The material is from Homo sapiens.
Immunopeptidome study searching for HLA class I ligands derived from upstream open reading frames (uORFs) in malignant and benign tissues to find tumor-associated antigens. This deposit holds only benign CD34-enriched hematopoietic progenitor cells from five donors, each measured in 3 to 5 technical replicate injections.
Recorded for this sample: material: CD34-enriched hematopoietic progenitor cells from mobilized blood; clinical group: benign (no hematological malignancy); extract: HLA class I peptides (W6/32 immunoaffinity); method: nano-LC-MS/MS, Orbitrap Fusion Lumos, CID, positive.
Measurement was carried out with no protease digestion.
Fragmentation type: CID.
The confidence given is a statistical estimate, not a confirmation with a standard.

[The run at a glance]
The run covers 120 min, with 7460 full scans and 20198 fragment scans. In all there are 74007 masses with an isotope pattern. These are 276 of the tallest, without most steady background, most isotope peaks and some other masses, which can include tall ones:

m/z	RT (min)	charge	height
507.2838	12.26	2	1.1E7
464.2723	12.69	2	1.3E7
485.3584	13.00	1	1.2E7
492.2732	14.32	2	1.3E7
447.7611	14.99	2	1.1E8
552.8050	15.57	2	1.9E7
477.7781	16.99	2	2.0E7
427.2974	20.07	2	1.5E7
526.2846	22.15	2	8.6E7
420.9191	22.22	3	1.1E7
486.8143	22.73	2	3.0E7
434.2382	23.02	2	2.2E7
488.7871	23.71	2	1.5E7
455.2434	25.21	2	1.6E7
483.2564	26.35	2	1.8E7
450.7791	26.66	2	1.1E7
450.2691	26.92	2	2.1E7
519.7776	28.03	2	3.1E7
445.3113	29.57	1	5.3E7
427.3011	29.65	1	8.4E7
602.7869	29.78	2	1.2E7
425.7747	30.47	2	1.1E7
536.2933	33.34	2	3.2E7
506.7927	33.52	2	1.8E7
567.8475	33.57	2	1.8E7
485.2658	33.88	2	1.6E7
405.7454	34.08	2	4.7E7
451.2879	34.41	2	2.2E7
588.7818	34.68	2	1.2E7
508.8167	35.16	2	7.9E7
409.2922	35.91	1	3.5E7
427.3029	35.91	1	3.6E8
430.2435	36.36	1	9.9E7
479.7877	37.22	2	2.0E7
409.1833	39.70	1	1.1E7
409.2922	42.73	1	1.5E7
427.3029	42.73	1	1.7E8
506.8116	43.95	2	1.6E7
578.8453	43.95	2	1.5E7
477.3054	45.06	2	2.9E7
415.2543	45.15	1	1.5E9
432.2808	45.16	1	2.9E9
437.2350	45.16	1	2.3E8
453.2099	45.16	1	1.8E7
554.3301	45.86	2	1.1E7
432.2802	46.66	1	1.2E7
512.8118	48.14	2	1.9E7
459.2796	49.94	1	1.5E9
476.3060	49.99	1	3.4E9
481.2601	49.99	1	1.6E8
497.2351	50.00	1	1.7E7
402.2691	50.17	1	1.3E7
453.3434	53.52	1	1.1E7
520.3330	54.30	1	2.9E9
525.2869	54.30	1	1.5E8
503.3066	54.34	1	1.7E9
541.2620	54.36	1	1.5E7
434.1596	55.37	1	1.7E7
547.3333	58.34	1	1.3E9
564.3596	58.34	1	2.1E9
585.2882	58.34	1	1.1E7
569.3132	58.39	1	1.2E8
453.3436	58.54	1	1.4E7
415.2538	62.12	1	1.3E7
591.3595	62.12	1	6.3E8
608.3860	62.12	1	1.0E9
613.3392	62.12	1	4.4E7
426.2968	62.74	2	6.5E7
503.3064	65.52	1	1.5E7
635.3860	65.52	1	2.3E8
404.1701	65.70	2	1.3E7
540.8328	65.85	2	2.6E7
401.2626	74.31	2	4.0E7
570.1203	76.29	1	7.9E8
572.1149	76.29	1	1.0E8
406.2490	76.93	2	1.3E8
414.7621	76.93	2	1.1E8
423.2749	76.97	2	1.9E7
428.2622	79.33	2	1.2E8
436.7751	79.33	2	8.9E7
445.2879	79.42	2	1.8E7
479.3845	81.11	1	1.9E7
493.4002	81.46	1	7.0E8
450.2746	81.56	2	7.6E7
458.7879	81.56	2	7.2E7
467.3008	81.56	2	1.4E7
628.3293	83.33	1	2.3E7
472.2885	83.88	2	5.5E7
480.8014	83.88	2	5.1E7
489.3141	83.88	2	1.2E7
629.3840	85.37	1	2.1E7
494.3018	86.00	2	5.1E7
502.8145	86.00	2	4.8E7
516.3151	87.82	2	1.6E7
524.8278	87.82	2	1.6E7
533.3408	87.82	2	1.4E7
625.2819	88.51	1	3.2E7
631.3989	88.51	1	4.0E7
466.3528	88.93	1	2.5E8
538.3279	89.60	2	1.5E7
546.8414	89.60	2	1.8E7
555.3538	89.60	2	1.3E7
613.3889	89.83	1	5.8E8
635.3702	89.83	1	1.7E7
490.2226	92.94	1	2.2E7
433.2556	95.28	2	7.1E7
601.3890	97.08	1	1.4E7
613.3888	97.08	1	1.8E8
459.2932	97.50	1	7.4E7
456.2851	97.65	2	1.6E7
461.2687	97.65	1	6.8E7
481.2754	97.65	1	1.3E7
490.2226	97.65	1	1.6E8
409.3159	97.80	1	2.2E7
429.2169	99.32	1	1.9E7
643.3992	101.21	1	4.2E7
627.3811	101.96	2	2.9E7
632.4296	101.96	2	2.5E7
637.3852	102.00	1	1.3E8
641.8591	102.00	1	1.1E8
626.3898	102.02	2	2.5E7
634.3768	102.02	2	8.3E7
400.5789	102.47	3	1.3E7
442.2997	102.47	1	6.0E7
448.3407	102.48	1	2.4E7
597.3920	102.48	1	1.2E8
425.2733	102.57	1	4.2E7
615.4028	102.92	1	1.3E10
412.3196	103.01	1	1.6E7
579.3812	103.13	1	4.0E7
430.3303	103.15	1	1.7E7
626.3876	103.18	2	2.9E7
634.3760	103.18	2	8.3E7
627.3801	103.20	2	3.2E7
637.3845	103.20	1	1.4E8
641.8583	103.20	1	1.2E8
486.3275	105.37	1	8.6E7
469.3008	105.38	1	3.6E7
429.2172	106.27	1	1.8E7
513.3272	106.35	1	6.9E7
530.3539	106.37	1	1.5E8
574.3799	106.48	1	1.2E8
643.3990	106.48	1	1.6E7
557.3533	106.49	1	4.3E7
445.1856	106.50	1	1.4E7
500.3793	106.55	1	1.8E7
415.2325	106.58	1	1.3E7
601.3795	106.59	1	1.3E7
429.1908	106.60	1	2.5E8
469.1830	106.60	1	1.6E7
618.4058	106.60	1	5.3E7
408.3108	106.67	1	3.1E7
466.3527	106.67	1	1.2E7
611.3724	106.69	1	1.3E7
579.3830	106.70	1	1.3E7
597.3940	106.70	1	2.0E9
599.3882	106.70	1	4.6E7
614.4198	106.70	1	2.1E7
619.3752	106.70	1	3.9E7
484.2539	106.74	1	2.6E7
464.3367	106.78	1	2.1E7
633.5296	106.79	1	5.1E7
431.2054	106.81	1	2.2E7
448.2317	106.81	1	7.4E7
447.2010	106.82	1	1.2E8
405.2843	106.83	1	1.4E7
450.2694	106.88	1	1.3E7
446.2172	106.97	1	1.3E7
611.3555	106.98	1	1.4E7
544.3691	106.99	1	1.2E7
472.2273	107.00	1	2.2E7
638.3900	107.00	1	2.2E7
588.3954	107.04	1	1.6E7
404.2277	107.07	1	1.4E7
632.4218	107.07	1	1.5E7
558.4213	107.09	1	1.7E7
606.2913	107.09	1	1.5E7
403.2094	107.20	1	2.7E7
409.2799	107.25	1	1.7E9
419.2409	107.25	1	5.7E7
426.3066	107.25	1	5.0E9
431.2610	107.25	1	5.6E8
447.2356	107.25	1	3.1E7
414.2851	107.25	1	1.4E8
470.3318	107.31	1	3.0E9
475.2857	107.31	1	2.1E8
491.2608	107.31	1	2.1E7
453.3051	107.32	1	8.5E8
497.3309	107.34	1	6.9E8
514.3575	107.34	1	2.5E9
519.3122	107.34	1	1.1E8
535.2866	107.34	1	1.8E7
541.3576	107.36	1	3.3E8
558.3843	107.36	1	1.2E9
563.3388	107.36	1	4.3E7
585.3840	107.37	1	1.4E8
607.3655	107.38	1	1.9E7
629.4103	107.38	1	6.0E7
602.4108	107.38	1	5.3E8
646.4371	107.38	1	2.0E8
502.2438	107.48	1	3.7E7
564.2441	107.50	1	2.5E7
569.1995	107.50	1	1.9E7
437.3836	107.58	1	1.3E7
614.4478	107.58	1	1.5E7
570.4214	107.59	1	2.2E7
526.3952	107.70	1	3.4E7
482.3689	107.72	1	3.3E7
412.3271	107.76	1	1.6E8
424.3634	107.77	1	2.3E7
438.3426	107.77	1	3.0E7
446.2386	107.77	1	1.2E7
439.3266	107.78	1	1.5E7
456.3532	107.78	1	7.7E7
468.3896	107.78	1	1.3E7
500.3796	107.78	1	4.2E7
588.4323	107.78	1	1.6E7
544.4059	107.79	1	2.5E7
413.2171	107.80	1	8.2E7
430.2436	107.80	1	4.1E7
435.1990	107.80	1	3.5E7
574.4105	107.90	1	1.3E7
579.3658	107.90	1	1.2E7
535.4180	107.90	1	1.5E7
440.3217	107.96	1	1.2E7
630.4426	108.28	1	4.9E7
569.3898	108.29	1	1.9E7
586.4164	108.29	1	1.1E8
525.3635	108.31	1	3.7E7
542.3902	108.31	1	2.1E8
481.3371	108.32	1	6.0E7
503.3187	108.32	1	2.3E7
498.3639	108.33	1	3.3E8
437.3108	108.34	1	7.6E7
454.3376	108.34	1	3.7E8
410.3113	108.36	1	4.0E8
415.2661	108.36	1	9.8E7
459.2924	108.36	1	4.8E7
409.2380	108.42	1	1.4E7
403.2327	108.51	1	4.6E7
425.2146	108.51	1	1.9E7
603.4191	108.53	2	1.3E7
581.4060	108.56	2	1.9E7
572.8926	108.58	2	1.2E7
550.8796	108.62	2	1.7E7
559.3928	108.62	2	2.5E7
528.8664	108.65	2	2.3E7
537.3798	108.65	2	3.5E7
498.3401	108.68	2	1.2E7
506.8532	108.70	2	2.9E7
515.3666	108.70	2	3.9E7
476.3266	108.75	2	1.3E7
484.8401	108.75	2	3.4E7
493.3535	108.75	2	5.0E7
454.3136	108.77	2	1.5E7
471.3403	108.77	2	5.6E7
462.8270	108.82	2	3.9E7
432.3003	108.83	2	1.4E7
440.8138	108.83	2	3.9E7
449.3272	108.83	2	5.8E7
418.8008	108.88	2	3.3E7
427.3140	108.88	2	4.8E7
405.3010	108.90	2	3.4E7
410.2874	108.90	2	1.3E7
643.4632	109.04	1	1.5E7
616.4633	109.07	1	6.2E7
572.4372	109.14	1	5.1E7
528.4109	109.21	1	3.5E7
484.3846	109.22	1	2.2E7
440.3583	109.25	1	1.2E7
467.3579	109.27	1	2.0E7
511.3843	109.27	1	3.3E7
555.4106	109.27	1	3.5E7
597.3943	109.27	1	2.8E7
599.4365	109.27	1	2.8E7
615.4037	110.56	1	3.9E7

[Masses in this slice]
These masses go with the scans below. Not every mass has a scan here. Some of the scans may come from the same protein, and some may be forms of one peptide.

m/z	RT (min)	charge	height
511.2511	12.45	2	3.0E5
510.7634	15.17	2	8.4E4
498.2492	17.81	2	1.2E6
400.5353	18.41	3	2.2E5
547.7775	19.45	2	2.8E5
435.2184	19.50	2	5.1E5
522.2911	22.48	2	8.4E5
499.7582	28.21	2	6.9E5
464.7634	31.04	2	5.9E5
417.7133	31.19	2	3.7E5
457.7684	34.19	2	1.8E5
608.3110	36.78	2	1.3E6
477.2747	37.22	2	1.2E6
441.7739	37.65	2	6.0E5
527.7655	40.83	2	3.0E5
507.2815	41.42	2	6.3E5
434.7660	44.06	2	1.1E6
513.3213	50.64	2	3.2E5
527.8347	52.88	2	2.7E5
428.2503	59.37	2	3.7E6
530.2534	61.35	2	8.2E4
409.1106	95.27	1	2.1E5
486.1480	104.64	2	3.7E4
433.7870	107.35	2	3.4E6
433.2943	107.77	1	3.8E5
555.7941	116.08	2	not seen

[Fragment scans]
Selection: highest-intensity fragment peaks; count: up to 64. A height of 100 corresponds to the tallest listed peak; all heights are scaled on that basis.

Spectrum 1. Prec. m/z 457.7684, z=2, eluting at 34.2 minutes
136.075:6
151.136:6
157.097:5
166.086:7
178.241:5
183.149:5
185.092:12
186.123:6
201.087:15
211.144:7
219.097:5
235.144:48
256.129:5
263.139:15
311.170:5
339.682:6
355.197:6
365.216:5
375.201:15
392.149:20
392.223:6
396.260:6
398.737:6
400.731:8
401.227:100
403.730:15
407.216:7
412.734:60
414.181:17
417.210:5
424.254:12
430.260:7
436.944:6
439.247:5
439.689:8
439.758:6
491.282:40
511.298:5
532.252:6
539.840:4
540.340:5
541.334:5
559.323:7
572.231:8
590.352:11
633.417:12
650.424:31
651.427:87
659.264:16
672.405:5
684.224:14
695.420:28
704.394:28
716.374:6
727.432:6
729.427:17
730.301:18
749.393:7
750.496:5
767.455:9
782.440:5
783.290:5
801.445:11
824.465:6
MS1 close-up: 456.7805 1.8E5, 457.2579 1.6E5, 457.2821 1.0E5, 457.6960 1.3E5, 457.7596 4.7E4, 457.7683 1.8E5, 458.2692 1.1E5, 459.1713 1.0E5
Top candidate: LPNVGKSSL
Confidence: firm, 99%
Also possible: n/a
Ion assignments: a2 at 183.149; b2 at 211.144; internal PNV at 311.170; b8^2+ at 392.223; a4 at 396.260; y8^2+ at 401.227; b4 at 424.254; y5 at 491.282; y6 at 590.352; y7 at 704.394; y8 at 801.445

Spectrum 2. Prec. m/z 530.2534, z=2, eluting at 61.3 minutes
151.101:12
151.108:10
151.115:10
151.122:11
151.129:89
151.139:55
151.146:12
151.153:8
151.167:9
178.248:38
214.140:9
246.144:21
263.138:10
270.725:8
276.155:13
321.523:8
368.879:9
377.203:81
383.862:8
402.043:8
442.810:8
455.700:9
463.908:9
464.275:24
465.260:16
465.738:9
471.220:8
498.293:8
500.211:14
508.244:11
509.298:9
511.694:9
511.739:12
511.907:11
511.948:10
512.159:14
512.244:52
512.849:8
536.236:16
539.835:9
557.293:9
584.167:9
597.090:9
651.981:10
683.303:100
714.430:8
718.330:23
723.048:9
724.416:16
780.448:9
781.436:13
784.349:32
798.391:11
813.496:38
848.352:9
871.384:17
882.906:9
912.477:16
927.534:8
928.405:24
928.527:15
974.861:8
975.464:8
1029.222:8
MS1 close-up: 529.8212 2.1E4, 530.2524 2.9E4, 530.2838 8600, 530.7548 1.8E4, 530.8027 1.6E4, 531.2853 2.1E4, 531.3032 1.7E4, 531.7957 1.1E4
Top candidate: SPTSYFTSGL
Confidence: firm, 99%
Also possible: n/a
Ion assignments: y3 at 276.155; y4 at 377.203; a5 at 508.244; b5 at 536.236; b6 at 683.303; b7 at 784.349; b8 at 871.384; b9 at 928.405

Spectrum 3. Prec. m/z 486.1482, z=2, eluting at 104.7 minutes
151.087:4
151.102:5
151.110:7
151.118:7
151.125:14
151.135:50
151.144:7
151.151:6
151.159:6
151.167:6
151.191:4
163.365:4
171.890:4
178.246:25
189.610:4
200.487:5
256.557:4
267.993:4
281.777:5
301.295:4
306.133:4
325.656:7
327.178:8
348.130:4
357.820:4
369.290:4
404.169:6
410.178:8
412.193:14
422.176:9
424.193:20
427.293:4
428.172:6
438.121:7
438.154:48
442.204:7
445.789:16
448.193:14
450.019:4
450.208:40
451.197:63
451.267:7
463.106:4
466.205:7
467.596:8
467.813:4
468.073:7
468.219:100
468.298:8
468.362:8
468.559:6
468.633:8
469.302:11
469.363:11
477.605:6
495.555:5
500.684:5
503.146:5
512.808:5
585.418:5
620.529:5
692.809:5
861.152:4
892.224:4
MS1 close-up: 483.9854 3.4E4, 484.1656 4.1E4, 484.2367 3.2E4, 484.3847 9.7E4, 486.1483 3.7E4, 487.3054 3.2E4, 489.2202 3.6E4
Top candidate: none found

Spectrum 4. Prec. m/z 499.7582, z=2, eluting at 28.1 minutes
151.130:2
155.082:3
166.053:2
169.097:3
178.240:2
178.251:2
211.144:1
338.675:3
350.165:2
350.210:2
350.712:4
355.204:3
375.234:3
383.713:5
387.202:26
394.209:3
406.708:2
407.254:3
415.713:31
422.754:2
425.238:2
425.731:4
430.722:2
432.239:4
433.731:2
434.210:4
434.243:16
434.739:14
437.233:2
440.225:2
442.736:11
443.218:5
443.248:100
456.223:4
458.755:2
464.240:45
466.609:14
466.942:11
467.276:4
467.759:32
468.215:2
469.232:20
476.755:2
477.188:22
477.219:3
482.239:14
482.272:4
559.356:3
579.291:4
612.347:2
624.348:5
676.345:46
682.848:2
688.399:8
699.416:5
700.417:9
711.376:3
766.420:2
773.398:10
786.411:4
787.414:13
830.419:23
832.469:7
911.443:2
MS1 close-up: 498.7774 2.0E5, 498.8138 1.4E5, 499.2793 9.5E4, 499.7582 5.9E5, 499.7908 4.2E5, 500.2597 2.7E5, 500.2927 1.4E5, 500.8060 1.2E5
Top candidate: APGPPGRSM(ox)L
Confidence: firm, 99%
Also possible: n/a
Ion assignments: b2 at 169.097; y6^2+ at 338.675; y7-CH4SO^2+ at 355.204; y8-CH4SO^2+ at 383.713; y7^2+ at 387.202; y8-H2O^2+ at 406.708; y8^2+ at 415.713; y9-CH4SO^2+ at 432.239; b9^2+ at 434.210; y9^2+ at 464.240; precursor-CH4SO^2+ at 467.759; y5 at 579.291; y6-CH4SO at 612.347; y6 at 676.345; y8-CH4SO at 766.420; y7 at 773.398; y8 at 830.419
Likely interfering peptide: GPREALSRL (2+), giving b2 at 155.082; y3 at 375.234; b4 at 440.225; y5 at 559.356; b6 at 624.348; y6 at 688.399; b7 at 711.376

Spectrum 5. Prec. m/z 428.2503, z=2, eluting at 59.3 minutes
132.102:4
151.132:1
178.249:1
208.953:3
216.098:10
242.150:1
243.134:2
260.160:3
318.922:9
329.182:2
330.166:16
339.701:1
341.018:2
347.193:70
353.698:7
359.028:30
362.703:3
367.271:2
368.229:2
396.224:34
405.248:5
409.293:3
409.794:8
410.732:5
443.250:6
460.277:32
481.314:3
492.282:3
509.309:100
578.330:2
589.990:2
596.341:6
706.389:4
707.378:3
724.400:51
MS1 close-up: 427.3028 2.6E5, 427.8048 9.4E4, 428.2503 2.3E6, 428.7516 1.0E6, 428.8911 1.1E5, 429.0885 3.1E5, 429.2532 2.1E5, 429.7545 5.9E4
Top candidate: PLANISQI
Confidence: fair, 75%
Also possible: APNIISQL (speculative, 15%)
The evidence is split between these peptides.
Ion assignments for the first candidate: y1 at 132.102; internal SQ at 216.098; y2-H2O at 242.150; y2-NH3 at 243.134; y2 at 260.160; y3-H2O at 329.182; y3-NH3 at 330.166; y3 at 347.193; a4 at 368.229; b4 at 396.224; y4-NH3 at 443.250; y4 at 460.277; a5 at 481.314; b5-NH3 at 492.282; b5 at 509.309; b6-H2O at 578.330; b6 at 596.341; b7-H2O at 706.389; b7-NH3 at 707.378; b7 at 724.400

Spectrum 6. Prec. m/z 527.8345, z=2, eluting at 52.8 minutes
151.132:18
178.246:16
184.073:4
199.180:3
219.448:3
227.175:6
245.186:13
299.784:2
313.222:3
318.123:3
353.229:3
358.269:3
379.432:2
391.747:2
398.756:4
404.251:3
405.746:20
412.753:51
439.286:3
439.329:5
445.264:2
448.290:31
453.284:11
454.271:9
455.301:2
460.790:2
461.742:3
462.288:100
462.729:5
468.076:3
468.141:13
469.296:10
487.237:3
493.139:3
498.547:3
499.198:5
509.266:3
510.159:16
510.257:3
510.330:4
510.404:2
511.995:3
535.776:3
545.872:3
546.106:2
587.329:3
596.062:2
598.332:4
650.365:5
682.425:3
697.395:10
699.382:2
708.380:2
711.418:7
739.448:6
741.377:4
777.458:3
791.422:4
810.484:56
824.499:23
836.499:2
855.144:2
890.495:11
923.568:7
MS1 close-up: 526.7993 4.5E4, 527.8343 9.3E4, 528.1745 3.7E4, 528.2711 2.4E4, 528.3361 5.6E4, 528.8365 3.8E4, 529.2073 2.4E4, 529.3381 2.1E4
Top candidate: VPRSASVLLL
Confidence: firm, 99%
Also possible: n/a
Ion assignments: y2-H2O at 227.175; y2 at 245.186; b3 at 353.229; y3 at 358.269; b8^2+ at 405.746; y4-H2O at 439.329; b9-H2O^2+ at 453.284; b9^2+ at 462.288; y9-H2O^2+ at 469.296; b6 at 598.332; b7 at 697.395; b8 at 810.484; b9 at 923.568

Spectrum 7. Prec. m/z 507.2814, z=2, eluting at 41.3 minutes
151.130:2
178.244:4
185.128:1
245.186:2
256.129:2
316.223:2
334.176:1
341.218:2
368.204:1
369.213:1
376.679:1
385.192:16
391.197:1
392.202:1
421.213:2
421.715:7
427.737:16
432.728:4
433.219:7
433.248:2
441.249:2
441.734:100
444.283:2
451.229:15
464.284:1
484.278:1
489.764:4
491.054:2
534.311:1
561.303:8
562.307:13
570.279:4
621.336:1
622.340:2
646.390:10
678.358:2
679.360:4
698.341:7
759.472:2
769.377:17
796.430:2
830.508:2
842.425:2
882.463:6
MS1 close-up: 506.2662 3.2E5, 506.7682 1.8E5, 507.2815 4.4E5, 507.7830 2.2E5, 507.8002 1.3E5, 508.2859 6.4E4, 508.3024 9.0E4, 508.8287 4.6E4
Top candidate: NPRAMQALL
Confidence: firm, 99%
Also possible: n/a
Ion assignments: internal AL at 185.128; y2 at 245.186; y3 at 316.223; b3 at 368.204; b7-NH3^2+ at 376.679; b7^2+ at 385.192; b8-H2O^2+ at 432.728; b8-NH3^2+ at 433.219; b8^2+ at 441.734; y4 at 444.283; b5 at 570.279; b6 at 698.341; b7 at 769.377; b8 at 882.463
Likely interfering peptide: GLYGGLPPTH (2+), giving b3 at 334.176; b4 at 391.197; y4 at 451.229; b6 at 561.303; y6 at 621.336; y7 at 678.358

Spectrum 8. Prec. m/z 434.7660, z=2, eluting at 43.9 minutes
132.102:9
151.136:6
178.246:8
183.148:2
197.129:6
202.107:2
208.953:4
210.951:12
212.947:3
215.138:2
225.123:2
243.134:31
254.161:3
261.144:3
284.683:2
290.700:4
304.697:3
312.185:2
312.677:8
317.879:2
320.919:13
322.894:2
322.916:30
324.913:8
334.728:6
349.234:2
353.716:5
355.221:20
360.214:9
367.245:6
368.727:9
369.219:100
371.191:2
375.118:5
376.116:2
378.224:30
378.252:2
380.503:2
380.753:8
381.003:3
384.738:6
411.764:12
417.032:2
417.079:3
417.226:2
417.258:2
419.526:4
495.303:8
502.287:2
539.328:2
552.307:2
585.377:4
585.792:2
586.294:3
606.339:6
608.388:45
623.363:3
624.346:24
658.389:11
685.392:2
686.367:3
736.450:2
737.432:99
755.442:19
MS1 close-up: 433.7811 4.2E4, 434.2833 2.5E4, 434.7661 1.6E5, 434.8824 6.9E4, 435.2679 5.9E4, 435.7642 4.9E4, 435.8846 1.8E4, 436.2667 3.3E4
Top candidate: LPRAGLEL
Confidence: good, 90%
Also possible: LPRLQEL (speculative, 5%)
The evidence is split between these peptides.
Ion assignments for the first candidate: y1 at 132.102; a2 at 183.148; y2-H2O at 243.134; internal PR at 254.161; y2 at 261.144; b6^2+ at 304.697; b3-H2O at 349.234; b7-H2O^2+ at 360.214; b3 at 367.245; b7^2+ at 369.219; internal AGLE at 371.191; y7^2+ at 378.224; b5 at 495.303; y5 at 502.287; b6 at 608.388; internal PRAGLE at 624.346; y6 at 658.389; b7 at 737.432; y7 at 755.442

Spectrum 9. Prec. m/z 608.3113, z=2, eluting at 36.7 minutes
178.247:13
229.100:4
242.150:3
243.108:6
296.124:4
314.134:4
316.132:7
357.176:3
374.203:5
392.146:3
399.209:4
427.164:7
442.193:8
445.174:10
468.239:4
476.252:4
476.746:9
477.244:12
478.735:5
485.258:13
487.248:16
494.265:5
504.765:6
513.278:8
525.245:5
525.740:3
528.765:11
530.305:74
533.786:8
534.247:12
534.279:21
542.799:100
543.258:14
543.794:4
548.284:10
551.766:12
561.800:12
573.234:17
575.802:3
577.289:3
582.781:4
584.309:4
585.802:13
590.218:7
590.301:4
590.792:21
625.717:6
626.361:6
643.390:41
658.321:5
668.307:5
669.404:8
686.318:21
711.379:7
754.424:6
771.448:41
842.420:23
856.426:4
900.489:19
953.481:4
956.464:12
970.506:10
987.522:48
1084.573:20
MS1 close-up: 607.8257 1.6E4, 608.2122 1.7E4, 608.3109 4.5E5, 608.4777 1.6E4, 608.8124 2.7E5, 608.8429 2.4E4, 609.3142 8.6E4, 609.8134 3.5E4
Top candidate: MPSEQIRNQL
Confidence: firm, 99%
Also possible: n/a
Ion assignments: b2 at 229.100; y2-H2O at 242.150; internal NQ at 243.108; internal PSE-H2O at 296.124; internal PSE at 314.134; b3 at 316.132; y3-NH3 at 357.176; y3 at 374.203; internal RNQ at 399.209; b4-H2O at 427.164; internal PSEQ at 442.193; b4 at 445.174; b8^2+ at 478.735; y8-H2O^2+ at 485.258; y8^2+ at 494.265; y4-NH3 at 513.278; y4 at 530.305; y9-H2O^2+ at 533.786; b9-NH3^2+ at 534.247; y9-NH3^2+ at 534.279; b5 at 573.234; y5-NH3 at 626.361; y5 at 643.390; a6 at 658.321; b6-H2O at 668.307; b6 at 686.318; internal PSEQIR at 711.379; y6-NH3 at 754.424; y6 at 771.448; b7 at 842.420; y7 at 900.489; b8 at 956.464; y8 at 987.522; y9 at 1084.573

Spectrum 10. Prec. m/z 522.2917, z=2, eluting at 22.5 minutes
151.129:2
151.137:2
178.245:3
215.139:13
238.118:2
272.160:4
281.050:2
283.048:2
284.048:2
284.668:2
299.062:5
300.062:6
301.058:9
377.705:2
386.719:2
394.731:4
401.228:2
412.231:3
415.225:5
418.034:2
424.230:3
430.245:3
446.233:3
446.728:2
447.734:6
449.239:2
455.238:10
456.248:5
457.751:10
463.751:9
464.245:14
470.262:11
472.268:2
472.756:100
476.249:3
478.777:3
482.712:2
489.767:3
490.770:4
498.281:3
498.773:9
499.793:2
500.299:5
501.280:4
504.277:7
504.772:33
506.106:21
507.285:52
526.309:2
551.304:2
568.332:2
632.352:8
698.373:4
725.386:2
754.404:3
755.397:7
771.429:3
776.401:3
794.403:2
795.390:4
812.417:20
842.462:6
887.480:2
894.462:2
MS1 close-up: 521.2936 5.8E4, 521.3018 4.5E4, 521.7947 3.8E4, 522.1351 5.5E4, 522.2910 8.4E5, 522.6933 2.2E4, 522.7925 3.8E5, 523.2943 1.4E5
Top candidate: SPARRFGGPV
Confidence: firm, 99%
Also possible: n/a
Ion assignments: y2 at 215.139; b3-H2O at 238.118; y3 at 272.160; b5^2+ at 284.668; b7-H2O^2+ at 377.705; b7^2+ at 386.719; y7^2+ at 394.731; b4 at 412.231; b8^2+ at 415.225; y8^2+ at 430.245; b9-NH3^2+ at 455.238; b9^2+ at 463.751; y9-NH3^2+ at 470.262; y5 at 476.249; y9^2+ at 478.777; b5-NH3 at 551.304; b5 at 568.332; y6 at 632.352; b6-NH3 at 698.373; b7-H2O at 754.404; b7-NH3 at 755.397; y7-NH3 at 771.429; b8-NH3 at 812.417; y8-NH3 at 842.462

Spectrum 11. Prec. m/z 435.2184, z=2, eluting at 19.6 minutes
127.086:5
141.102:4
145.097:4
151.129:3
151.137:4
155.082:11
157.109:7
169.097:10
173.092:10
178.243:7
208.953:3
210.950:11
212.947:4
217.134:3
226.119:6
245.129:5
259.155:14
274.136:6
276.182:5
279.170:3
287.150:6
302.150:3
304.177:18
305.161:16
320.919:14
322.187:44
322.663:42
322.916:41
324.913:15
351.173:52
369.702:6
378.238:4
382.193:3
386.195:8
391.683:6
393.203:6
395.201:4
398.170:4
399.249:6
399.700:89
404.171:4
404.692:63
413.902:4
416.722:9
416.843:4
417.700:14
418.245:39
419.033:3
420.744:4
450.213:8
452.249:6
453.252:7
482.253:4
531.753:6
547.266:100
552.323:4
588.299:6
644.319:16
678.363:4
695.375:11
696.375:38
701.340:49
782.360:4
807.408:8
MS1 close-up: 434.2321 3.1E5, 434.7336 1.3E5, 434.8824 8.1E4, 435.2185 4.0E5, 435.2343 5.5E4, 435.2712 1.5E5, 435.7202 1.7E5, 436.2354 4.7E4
Against scan 4, this peptide measures about 129.08 Da lighter. The peaks in common include that scan's b2. Shifted by that mass, divided by the ion's charge: scan 4's y5 to 450.213 (y4 here), y6 to 547.266 (y5 here), y6^2+ to 274.136 (y5^2+ here), y7 to 644.319 (y6 here), y7^2+ to 322.663 (y6^2+ here).
Top candidate: APGPPGRSM
Confidence: firm, 99%
Also possible: n/a
Ion assignments: internal PG-CO at 127.086; a2 at 141.102; internal PG at 155.082; b2 at 169.097; b3 at 226.119; y5^2+ at 274.136; b4-H2O at 305.161; y6^2+ at 322.663; y7^2+ at 351.173; y8^2+ at 399.700; y4 at 450.213; y5 at 547.266; y6 at 644.319; y7 at 701.340

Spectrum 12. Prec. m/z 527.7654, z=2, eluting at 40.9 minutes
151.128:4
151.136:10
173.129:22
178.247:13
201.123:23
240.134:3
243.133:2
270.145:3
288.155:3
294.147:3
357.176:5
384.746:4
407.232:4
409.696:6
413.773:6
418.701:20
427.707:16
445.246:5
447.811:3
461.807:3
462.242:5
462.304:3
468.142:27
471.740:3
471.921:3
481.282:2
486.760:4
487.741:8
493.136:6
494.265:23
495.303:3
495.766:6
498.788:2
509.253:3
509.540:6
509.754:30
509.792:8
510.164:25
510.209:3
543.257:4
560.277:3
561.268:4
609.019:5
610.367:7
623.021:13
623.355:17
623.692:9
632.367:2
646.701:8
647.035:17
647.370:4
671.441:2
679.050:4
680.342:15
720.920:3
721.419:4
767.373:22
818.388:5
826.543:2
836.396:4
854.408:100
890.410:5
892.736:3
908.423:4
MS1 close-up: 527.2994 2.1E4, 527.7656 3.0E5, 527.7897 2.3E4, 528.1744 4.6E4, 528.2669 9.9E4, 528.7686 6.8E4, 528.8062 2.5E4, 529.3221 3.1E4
Top candidate: SLSECKIQF
Confidence: good, 85%
Also possible: n/a
Ion assignments: a2 at 173.129; b2 at 201.123; b3-H2O at 270.145; b3 at 288.155; y2 at 294.147; y3 at 407.232; y7-H2O^2+ at 418.701; y7^2+ at 427.707; y6 at 767.373; y7-H2O at 836.396; y7 at 854.408

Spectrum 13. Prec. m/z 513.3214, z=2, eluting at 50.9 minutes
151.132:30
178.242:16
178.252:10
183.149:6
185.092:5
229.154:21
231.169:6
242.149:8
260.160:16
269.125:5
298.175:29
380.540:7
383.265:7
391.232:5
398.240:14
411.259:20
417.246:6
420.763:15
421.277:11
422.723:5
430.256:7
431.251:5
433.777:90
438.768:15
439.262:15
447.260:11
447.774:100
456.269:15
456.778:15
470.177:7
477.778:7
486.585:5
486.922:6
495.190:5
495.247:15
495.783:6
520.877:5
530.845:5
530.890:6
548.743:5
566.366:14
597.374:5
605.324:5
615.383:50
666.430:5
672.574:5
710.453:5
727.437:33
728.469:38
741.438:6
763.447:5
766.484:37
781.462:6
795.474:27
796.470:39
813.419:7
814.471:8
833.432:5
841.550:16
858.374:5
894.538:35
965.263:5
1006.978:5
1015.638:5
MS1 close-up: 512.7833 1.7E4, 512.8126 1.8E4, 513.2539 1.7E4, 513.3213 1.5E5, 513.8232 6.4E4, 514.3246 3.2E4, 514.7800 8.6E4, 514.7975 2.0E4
Top candidate: SPIIVREVI
Confidence: firm, 98%
Also possible: n/a
Ion assignments: b2 at 185.092; y2 at 231.169; b3 at 298.175; a4 at 383.265; b7^2+ at 398.240; b4 at 411.259; y7^2+ at 421.277; b8-H2O^2+ at 438.768; b8-NH3^2+ at 439.262; b8^2+ at 447.774; y5-H2O at 597.374; y5 at 615.383; b6 at 666.430; y6-H2O at 710.453; y6 at 728.469; b7 at 795.474; y7 at 841.550; b8 at 894.538

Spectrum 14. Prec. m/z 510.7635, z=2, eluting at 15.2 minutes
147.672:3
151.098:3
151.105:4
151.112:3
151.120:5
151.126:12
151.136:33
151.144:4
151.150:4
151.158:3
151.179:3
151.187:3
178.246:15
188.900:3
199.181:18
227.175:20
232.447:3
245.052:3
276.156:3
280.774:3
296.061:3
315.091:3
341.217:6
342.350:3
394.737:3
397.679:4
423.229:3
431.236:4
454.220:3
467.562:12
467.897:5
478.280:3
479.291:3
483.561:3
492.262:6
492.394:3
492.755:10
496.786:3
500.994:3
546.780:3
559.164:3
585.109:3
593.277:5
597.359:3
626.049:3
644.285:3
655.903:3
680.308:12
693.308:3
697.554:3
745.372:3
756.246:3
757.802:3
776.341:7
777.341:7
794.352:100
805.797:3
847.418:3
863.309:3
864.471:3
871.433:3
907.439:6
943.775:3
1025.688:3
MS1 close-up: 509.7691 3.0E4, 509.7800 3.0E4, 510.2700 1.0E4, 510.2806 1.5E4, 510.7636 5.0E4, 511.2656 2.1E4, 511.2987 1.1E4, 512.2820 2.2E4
Top candidate: ILNSSTEEK
Confidence: firm, 99%
Also possible: n/a
Ion assignments: a2 at 199.181; b2 at 227.175; y2 at 276.156; b3 at 341.217; y7^2+ at 397.679; y8^2+ at 454.220; y5 at 593.277; y6 at 680.308; b7 at 745.372; y7-H2O at 776.341; y7 at 794.352; y8 at 907.439

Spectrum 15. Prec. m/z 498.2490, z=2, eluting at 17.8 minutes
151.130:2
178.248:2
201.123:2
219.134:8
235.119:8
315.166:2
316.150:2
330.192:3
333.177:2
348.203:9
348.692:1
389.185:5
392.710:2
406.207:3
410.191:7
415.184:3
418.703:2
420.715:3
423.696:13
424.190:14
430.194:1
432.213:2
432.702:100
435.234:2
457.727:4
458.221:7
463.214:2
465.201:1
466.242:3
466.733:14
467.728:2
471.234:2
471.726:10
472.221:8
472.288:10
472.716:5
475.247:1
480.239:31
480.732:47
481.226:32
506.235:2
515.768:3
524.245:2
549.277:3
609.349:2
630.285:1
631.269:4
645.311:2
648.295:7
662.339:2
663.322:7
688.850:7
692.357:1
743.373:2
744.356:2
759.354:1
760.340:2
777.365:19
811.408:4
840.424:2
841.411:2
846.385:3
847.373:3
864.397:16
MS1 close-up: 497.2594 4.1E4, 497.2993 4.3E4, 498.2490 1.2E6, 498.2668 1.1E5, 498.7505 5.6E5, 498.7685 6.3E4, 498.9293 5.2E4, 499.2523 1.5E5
Top candidate: HPISNNNSL
Confidence: firm, 99%
Also possible: n/a
Ion assignments: y2-H2O at 201.123; y2 at 219.134; b2 at 235.119; y3-H2O at 315.166; y3-NH3 at 316.150; b3-H2O at 330.192; y3 at 333.177; b3 at 348.203; b7^2+ at 389.185; b8-H2O^2+ at 423.696; b8-NH3^2+ at 424.190; y4-NH3 at 430.194; b8^2+ at 432.702; b4 at 435.234; b5 at 549.277; y6-H2O at 630.285; y6-NH3 at 631.269; b6-H2O at 645.311; y6 at 648.295; b6 at 663.322; y7-H2O at 743.373; y7-NH3 at 744.356; b7-H2O at 759.354; b7-NH3 at 760.340; b7 at 777.365; y8-H2O at 840.424; y8-NH3 at 841.411; b8-H2O at 846.385; b8-NH3 at 847.373; b8 at 864.397

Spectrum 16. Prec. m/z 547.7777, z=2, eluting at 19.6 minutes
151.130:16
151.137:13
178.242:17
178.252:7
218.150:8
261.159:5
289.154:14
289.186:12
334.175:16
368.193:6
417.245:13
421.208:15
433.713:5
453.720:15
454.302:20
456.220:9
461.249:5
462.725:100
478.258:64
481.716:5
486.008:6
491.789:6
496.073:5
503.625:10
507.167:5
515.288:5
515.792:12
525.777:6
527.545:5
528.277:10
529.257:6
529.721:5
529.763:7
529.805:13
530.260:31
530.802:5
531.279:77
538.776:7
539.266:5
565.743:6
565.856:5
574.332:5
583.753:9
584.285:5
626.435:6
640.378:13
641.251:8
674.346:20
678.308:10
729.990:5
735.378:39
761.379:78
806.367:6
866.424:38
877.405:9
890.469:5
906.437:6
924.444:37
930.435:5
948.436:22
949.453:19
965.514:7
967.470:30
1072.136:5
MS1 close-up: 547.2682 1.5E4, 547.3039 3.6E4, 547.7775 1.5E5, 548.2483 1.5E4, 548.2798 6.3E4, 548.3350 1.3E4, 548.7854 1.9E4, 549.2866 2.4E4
Top candidate: GLYSQEQAAK
Confidence: firm, 99%
Also possible: n/a
Ion assignments: y2 at 218.150; y3 at 289.186; b3 at 334.175; y4 at 417.245; b4 at 421.208; y8-H2O^2+ at 453.720; y8^2+ at 462.725; y5-H2O at 528.277; y5-NH3 at 529.257; precursor-H2O^2+ at 538.776; precursor-NH3^2+ at 539.266; y6 at 674.346; b6 at 678.308; y7 at 761.379; b7 at 806.367; b8 at 877.405; y8-H2O at 906.437; y8 at 924.444; b9-H2O at 930.435; b9 at 948.436

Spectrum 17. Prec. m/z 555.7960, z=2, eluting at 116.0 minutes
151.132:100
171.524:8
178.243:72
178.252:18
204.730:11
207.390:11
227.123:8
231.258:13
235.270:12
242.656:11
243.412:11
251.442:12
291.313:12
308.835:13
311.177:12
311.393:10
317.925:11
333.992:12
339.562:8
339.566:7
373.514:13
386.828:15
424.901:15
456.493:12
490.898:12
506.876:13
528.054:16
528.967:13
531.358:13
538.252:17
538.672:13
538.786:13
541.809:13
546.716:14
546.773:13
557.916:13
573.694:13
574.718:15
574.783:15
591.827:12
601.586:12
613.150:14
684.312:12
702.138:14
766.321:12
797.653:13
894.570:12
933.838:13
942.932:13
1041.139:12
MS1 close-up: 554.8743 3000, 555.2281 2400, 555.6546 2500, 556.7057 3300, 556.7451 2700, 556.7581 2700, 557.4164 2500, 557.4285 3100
Top candidate: no confident match

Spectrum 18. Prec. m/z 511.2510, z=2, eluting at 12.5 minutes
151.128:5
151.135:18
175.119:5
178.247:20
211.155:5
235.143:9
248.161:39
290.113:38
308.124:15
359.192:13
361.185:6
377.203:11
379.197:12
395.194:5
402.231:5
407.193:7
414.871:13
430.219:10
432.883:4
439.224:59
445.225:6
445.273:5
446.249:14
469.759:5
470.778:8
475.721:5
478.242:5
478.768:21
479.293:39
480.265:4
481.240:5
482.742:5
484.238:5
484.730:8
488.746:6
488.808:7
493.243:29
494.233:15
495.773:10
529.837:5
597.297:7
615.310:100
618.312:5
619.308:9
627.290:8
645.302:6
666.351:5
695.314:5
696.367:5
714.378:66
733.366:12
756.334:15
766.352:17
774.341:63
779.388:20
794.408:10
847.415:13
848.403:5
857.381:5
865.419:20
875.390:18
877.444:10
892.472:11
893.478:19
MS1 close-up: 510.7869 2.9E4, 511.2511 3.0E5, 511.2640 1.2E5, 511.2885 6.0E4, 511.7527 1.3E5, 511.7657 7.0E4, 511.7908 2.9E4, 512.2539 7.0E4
Top candidate: GSYVTHETK
Confidence: firm, 99%
Also possible: n/a
Ion assignments: y2 at 248.161; b3-H2O at 290.113; b3 at 308.124; y3-H2O at 359.192; y3 at 377.203; a4 at 379.197; b4 at 407.193; y7-H2O^2+ at 430.219; y7^2+ at 439.224; y8^2+ at 482.742; y5-H2O at 597.297; y5 at 615.310; b6-H2O at 627.290; b6 at 645.302; y6-H2O at 696.367; y6 at 714.378; b7-H2O at 756.334; b7 at 774.341; b8-H2O at 857.381; b8 at 875.390; y7 at 877.444

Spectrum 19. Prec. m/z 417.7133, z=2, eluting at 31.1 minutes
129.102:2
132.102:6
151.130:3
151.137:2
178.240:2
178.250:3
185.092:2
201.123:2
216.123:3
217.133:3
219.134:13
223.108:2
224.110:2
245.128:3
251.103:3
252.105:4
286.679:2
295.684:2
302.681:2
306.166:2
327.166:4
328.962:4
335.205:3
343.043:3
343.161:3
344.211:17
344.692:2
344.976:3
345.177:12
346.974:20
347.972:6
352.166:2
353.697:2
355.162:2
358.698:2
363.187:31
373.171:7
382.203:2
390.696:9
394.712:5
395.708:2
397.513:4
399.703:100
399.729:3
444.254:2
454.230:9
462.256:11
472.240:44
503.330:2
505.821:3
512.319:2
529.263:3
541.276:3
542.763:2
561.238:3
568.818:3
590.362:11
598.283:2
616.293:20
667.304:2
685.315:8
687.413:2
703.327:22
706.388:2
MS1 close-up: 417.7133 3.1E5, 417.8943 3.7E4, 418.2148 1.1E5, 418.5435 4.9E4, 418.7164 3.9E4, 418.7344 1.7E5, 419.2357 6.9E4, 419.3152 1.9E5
Top candidate: SPSTVGSSL
Confidence: firm, 98%
Also possible: n/a
Ion assignments: y1 at 132.102; b2 at 185.092; y2-H2O at 201.123; y2 at 219.134; y3 at 306.166; y4-H2O at 345.177; b4-H2O at 355.162; y4 at 363.187; b4 at 373.171; b5-H2O at 454.230; y5 at 462.256; b5 at 472.240; b6 at 529.263; b7-H2O at 598.283; b7 at 616.293; b8-H2O at 685.315; b8 at 703.327

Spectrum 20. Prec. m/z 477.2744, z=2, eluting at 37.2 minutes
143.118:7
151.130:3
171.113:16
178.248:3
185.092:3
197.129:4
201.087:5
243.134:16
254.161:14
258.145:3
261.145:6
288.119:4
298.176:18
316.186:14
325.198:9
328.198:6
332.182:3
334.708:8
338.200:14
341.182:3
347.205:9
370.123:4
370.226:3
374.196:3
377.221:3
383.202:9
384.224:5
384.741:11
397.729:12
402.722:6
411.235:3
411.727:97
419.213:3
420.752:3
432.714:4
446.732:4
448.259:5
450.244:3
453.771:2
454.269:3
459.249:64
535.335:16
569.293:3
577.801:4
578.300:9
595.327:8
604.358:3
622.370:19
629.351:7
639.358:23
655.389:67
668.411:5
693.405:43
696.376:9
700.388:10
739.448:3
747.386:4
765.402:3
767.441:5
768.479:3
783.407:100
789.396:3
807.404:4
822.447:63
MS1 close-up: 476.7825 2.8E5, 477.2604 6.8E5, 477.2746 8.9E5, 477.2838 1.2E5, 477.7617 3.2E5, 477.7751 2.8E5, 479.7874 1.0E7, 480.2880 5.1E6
Top candidate: RPAPLSAEL
Confidence: firm, 99%
Also possible: n/a
Ion assignments: internal AE at 201.087; y2-H2O at 243.134; b2 at 254.161; y2 at 261.145; internal SAE at 288.119; internal PLS at 298.176; b3 at 325.198; y3 at 332.182; b7-H2O^2+ at 338.200; b7^2+ at 347.205; b8-H2O^2+ at 402.722; b8^2+ at 411.727; y4 at 419.213; b5 at 535.335; b6-H2O at 604.358; b6 at 622.370; y6 at 629.351; b7 at 693.405; y7 at 700.388; b8 at 822.447

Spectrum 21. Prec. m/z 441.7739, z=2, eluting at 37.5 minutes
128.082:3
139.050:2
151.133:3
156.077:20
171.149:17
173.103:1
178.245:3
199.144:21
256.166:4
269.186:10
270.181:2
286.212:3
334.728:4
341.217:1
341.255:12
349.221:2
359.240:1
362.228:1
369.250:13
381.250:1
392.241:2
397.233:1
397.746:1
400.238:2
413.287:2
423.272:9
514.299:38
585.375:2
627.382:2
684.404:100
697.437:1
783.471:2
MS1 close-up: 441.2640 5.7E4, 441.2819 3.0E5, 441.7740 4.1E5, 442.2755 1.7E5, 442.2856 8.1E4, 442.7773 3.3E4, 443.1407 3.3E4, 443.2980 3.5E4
Top candidate: VVGLPNVGK
Confidence: firm, 99%
Also possible: n/a
Ion assignments: a2 at 171.149; b2 at 199.144; b3 at 256.166; internal VGL at 270.181; a4 at 341.255; b4 at 369.250; y8^2+ at 392.241; y5 at 514.299; y6 at 627.382; y7 at 684.404; y8 at 783.471

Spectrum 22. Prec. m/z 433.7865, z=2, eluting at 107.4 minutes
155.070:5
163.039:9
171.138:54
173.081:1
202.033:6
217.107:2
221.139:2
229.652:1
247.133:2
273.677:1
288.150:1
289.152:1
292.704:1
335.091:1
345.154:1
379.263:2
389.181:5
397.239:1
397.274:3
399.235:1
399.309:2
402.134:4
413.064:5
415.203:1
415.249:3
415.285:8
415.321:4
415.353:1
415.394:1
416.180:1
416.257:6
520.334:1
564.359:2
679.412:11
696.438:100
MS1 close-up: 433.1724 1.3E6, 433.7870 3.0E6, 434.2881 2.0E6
Top candidate: unknown

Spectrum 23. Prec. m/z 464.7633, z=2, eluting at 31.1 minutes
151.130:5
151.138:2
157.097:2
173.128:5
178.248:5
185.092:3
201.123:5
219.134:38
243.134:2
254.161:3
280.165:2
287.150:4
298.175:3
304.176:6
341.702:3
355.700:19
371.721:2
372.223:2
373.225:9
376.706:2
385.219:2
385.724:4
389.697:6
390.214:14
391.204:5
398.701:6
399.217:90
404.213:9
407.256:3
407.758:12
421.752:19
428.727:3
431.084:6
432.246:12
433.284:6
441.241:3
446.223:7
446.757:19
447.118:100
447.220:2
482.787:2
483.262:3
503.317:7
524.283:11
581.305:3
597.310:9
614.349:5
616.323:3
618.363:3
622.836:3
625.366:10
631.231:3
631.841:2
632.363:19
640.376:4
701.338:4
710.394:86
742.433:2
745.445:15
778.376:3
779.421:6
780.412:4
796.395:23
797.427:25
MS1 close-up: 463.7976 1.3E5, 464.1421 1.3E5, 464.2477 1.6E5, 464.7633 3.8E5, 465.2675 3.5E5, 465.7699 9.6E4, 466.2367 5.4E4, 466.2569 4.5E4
Top candidate: RPASANISL
Confidence: firm, 98%
Also possible: n/a
Ion assignments: y2-H2O at 201.123; y2 at 219.134; b2 at 254.161; b7^2+ at 355.700; b8-H2O^2+ at 390.214; b8^2+ at 399.217; b6 at 597.310; b7 at 710.394; b8-H2O at 779.421; b8 at 797.427
Likely interfering peptide: SPIEKSGVL (2+), giving b2 at 185.092; b3 at 298.175; y5 at 503.317; y6 at 632.363; y7 at 745.445

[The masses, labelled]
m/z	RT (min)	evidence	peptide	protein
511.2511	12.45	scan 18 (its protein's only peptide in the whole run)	GSYVTHETK	DYNLL1 (or a close relative) (rests on one peptide)
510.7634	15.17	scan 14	ILNSSTEEK	ERBIN
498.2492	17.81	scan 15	HPISNNNSL	ARID1B
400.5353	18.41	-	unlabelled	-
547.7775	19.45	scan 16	GLYSQEQAAK	GNL3L
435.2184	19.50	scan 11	APGPPGRSM	RAVER1
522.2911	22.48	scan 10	SPARRFGGPV	ELAVL1
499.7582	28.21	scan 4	APGPPGRSM(ox)L	RAVER1
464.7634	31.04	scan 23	RPASANISL	PHF2
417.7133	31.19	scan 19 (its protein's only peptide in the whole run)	SPSTVGSSL	EMSY (rests on one peptide)
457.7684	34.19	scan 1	LPNVGKSSL	GNL3L
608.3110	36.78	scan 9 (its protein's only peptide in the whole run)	MPSEQIRNQL	EIF3A (rests on one peptide)
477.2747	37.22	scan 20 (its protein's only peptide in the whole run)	RPAPLSAEL	MVD (rests on one peptide)
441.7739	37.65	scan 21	VVGLPNVGK	GNL3L
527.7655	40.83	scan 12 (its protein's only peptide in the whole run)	SLSECKIQF	OR5H1 (or a close relative) (rests on one peptide)
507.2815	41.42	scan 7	NPRAMQALL	UBQLN1 (or a close relative)
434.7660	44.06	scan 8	LPRAGLEL	SSH2
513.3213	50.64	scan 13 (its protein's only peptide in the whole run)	SPIIVREVI	JAML (rests on one peptide)
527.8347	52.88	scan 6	VPRSASVLLL	TMED3
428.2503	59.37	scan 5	PLANISQI (uncertain)	-
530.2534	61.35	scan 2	SPTSYFTSGL	RAVER1
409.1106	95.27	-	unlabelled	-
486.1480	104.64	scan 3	unlabelled	-
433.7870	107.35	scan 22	unlabelled	-
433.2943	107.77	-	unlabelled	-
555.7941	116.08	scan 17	unlabelled	-

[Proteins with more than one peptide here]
- Scans 1, 16 and 21: 3 peptides of Guanine nucleotide-binding protein-like 3-like protein (GNL3L, Q9NVN8). These scans cover residues 257-268 and 377-386 of its 582 residues.
- Scans 2, 4 and 11: 3 peptides of Ribonucleoprotein PTB-binding 1 (RAVER1, Q8IY67). These scans cover residues 298-307 and 487-496 of its 606 residues.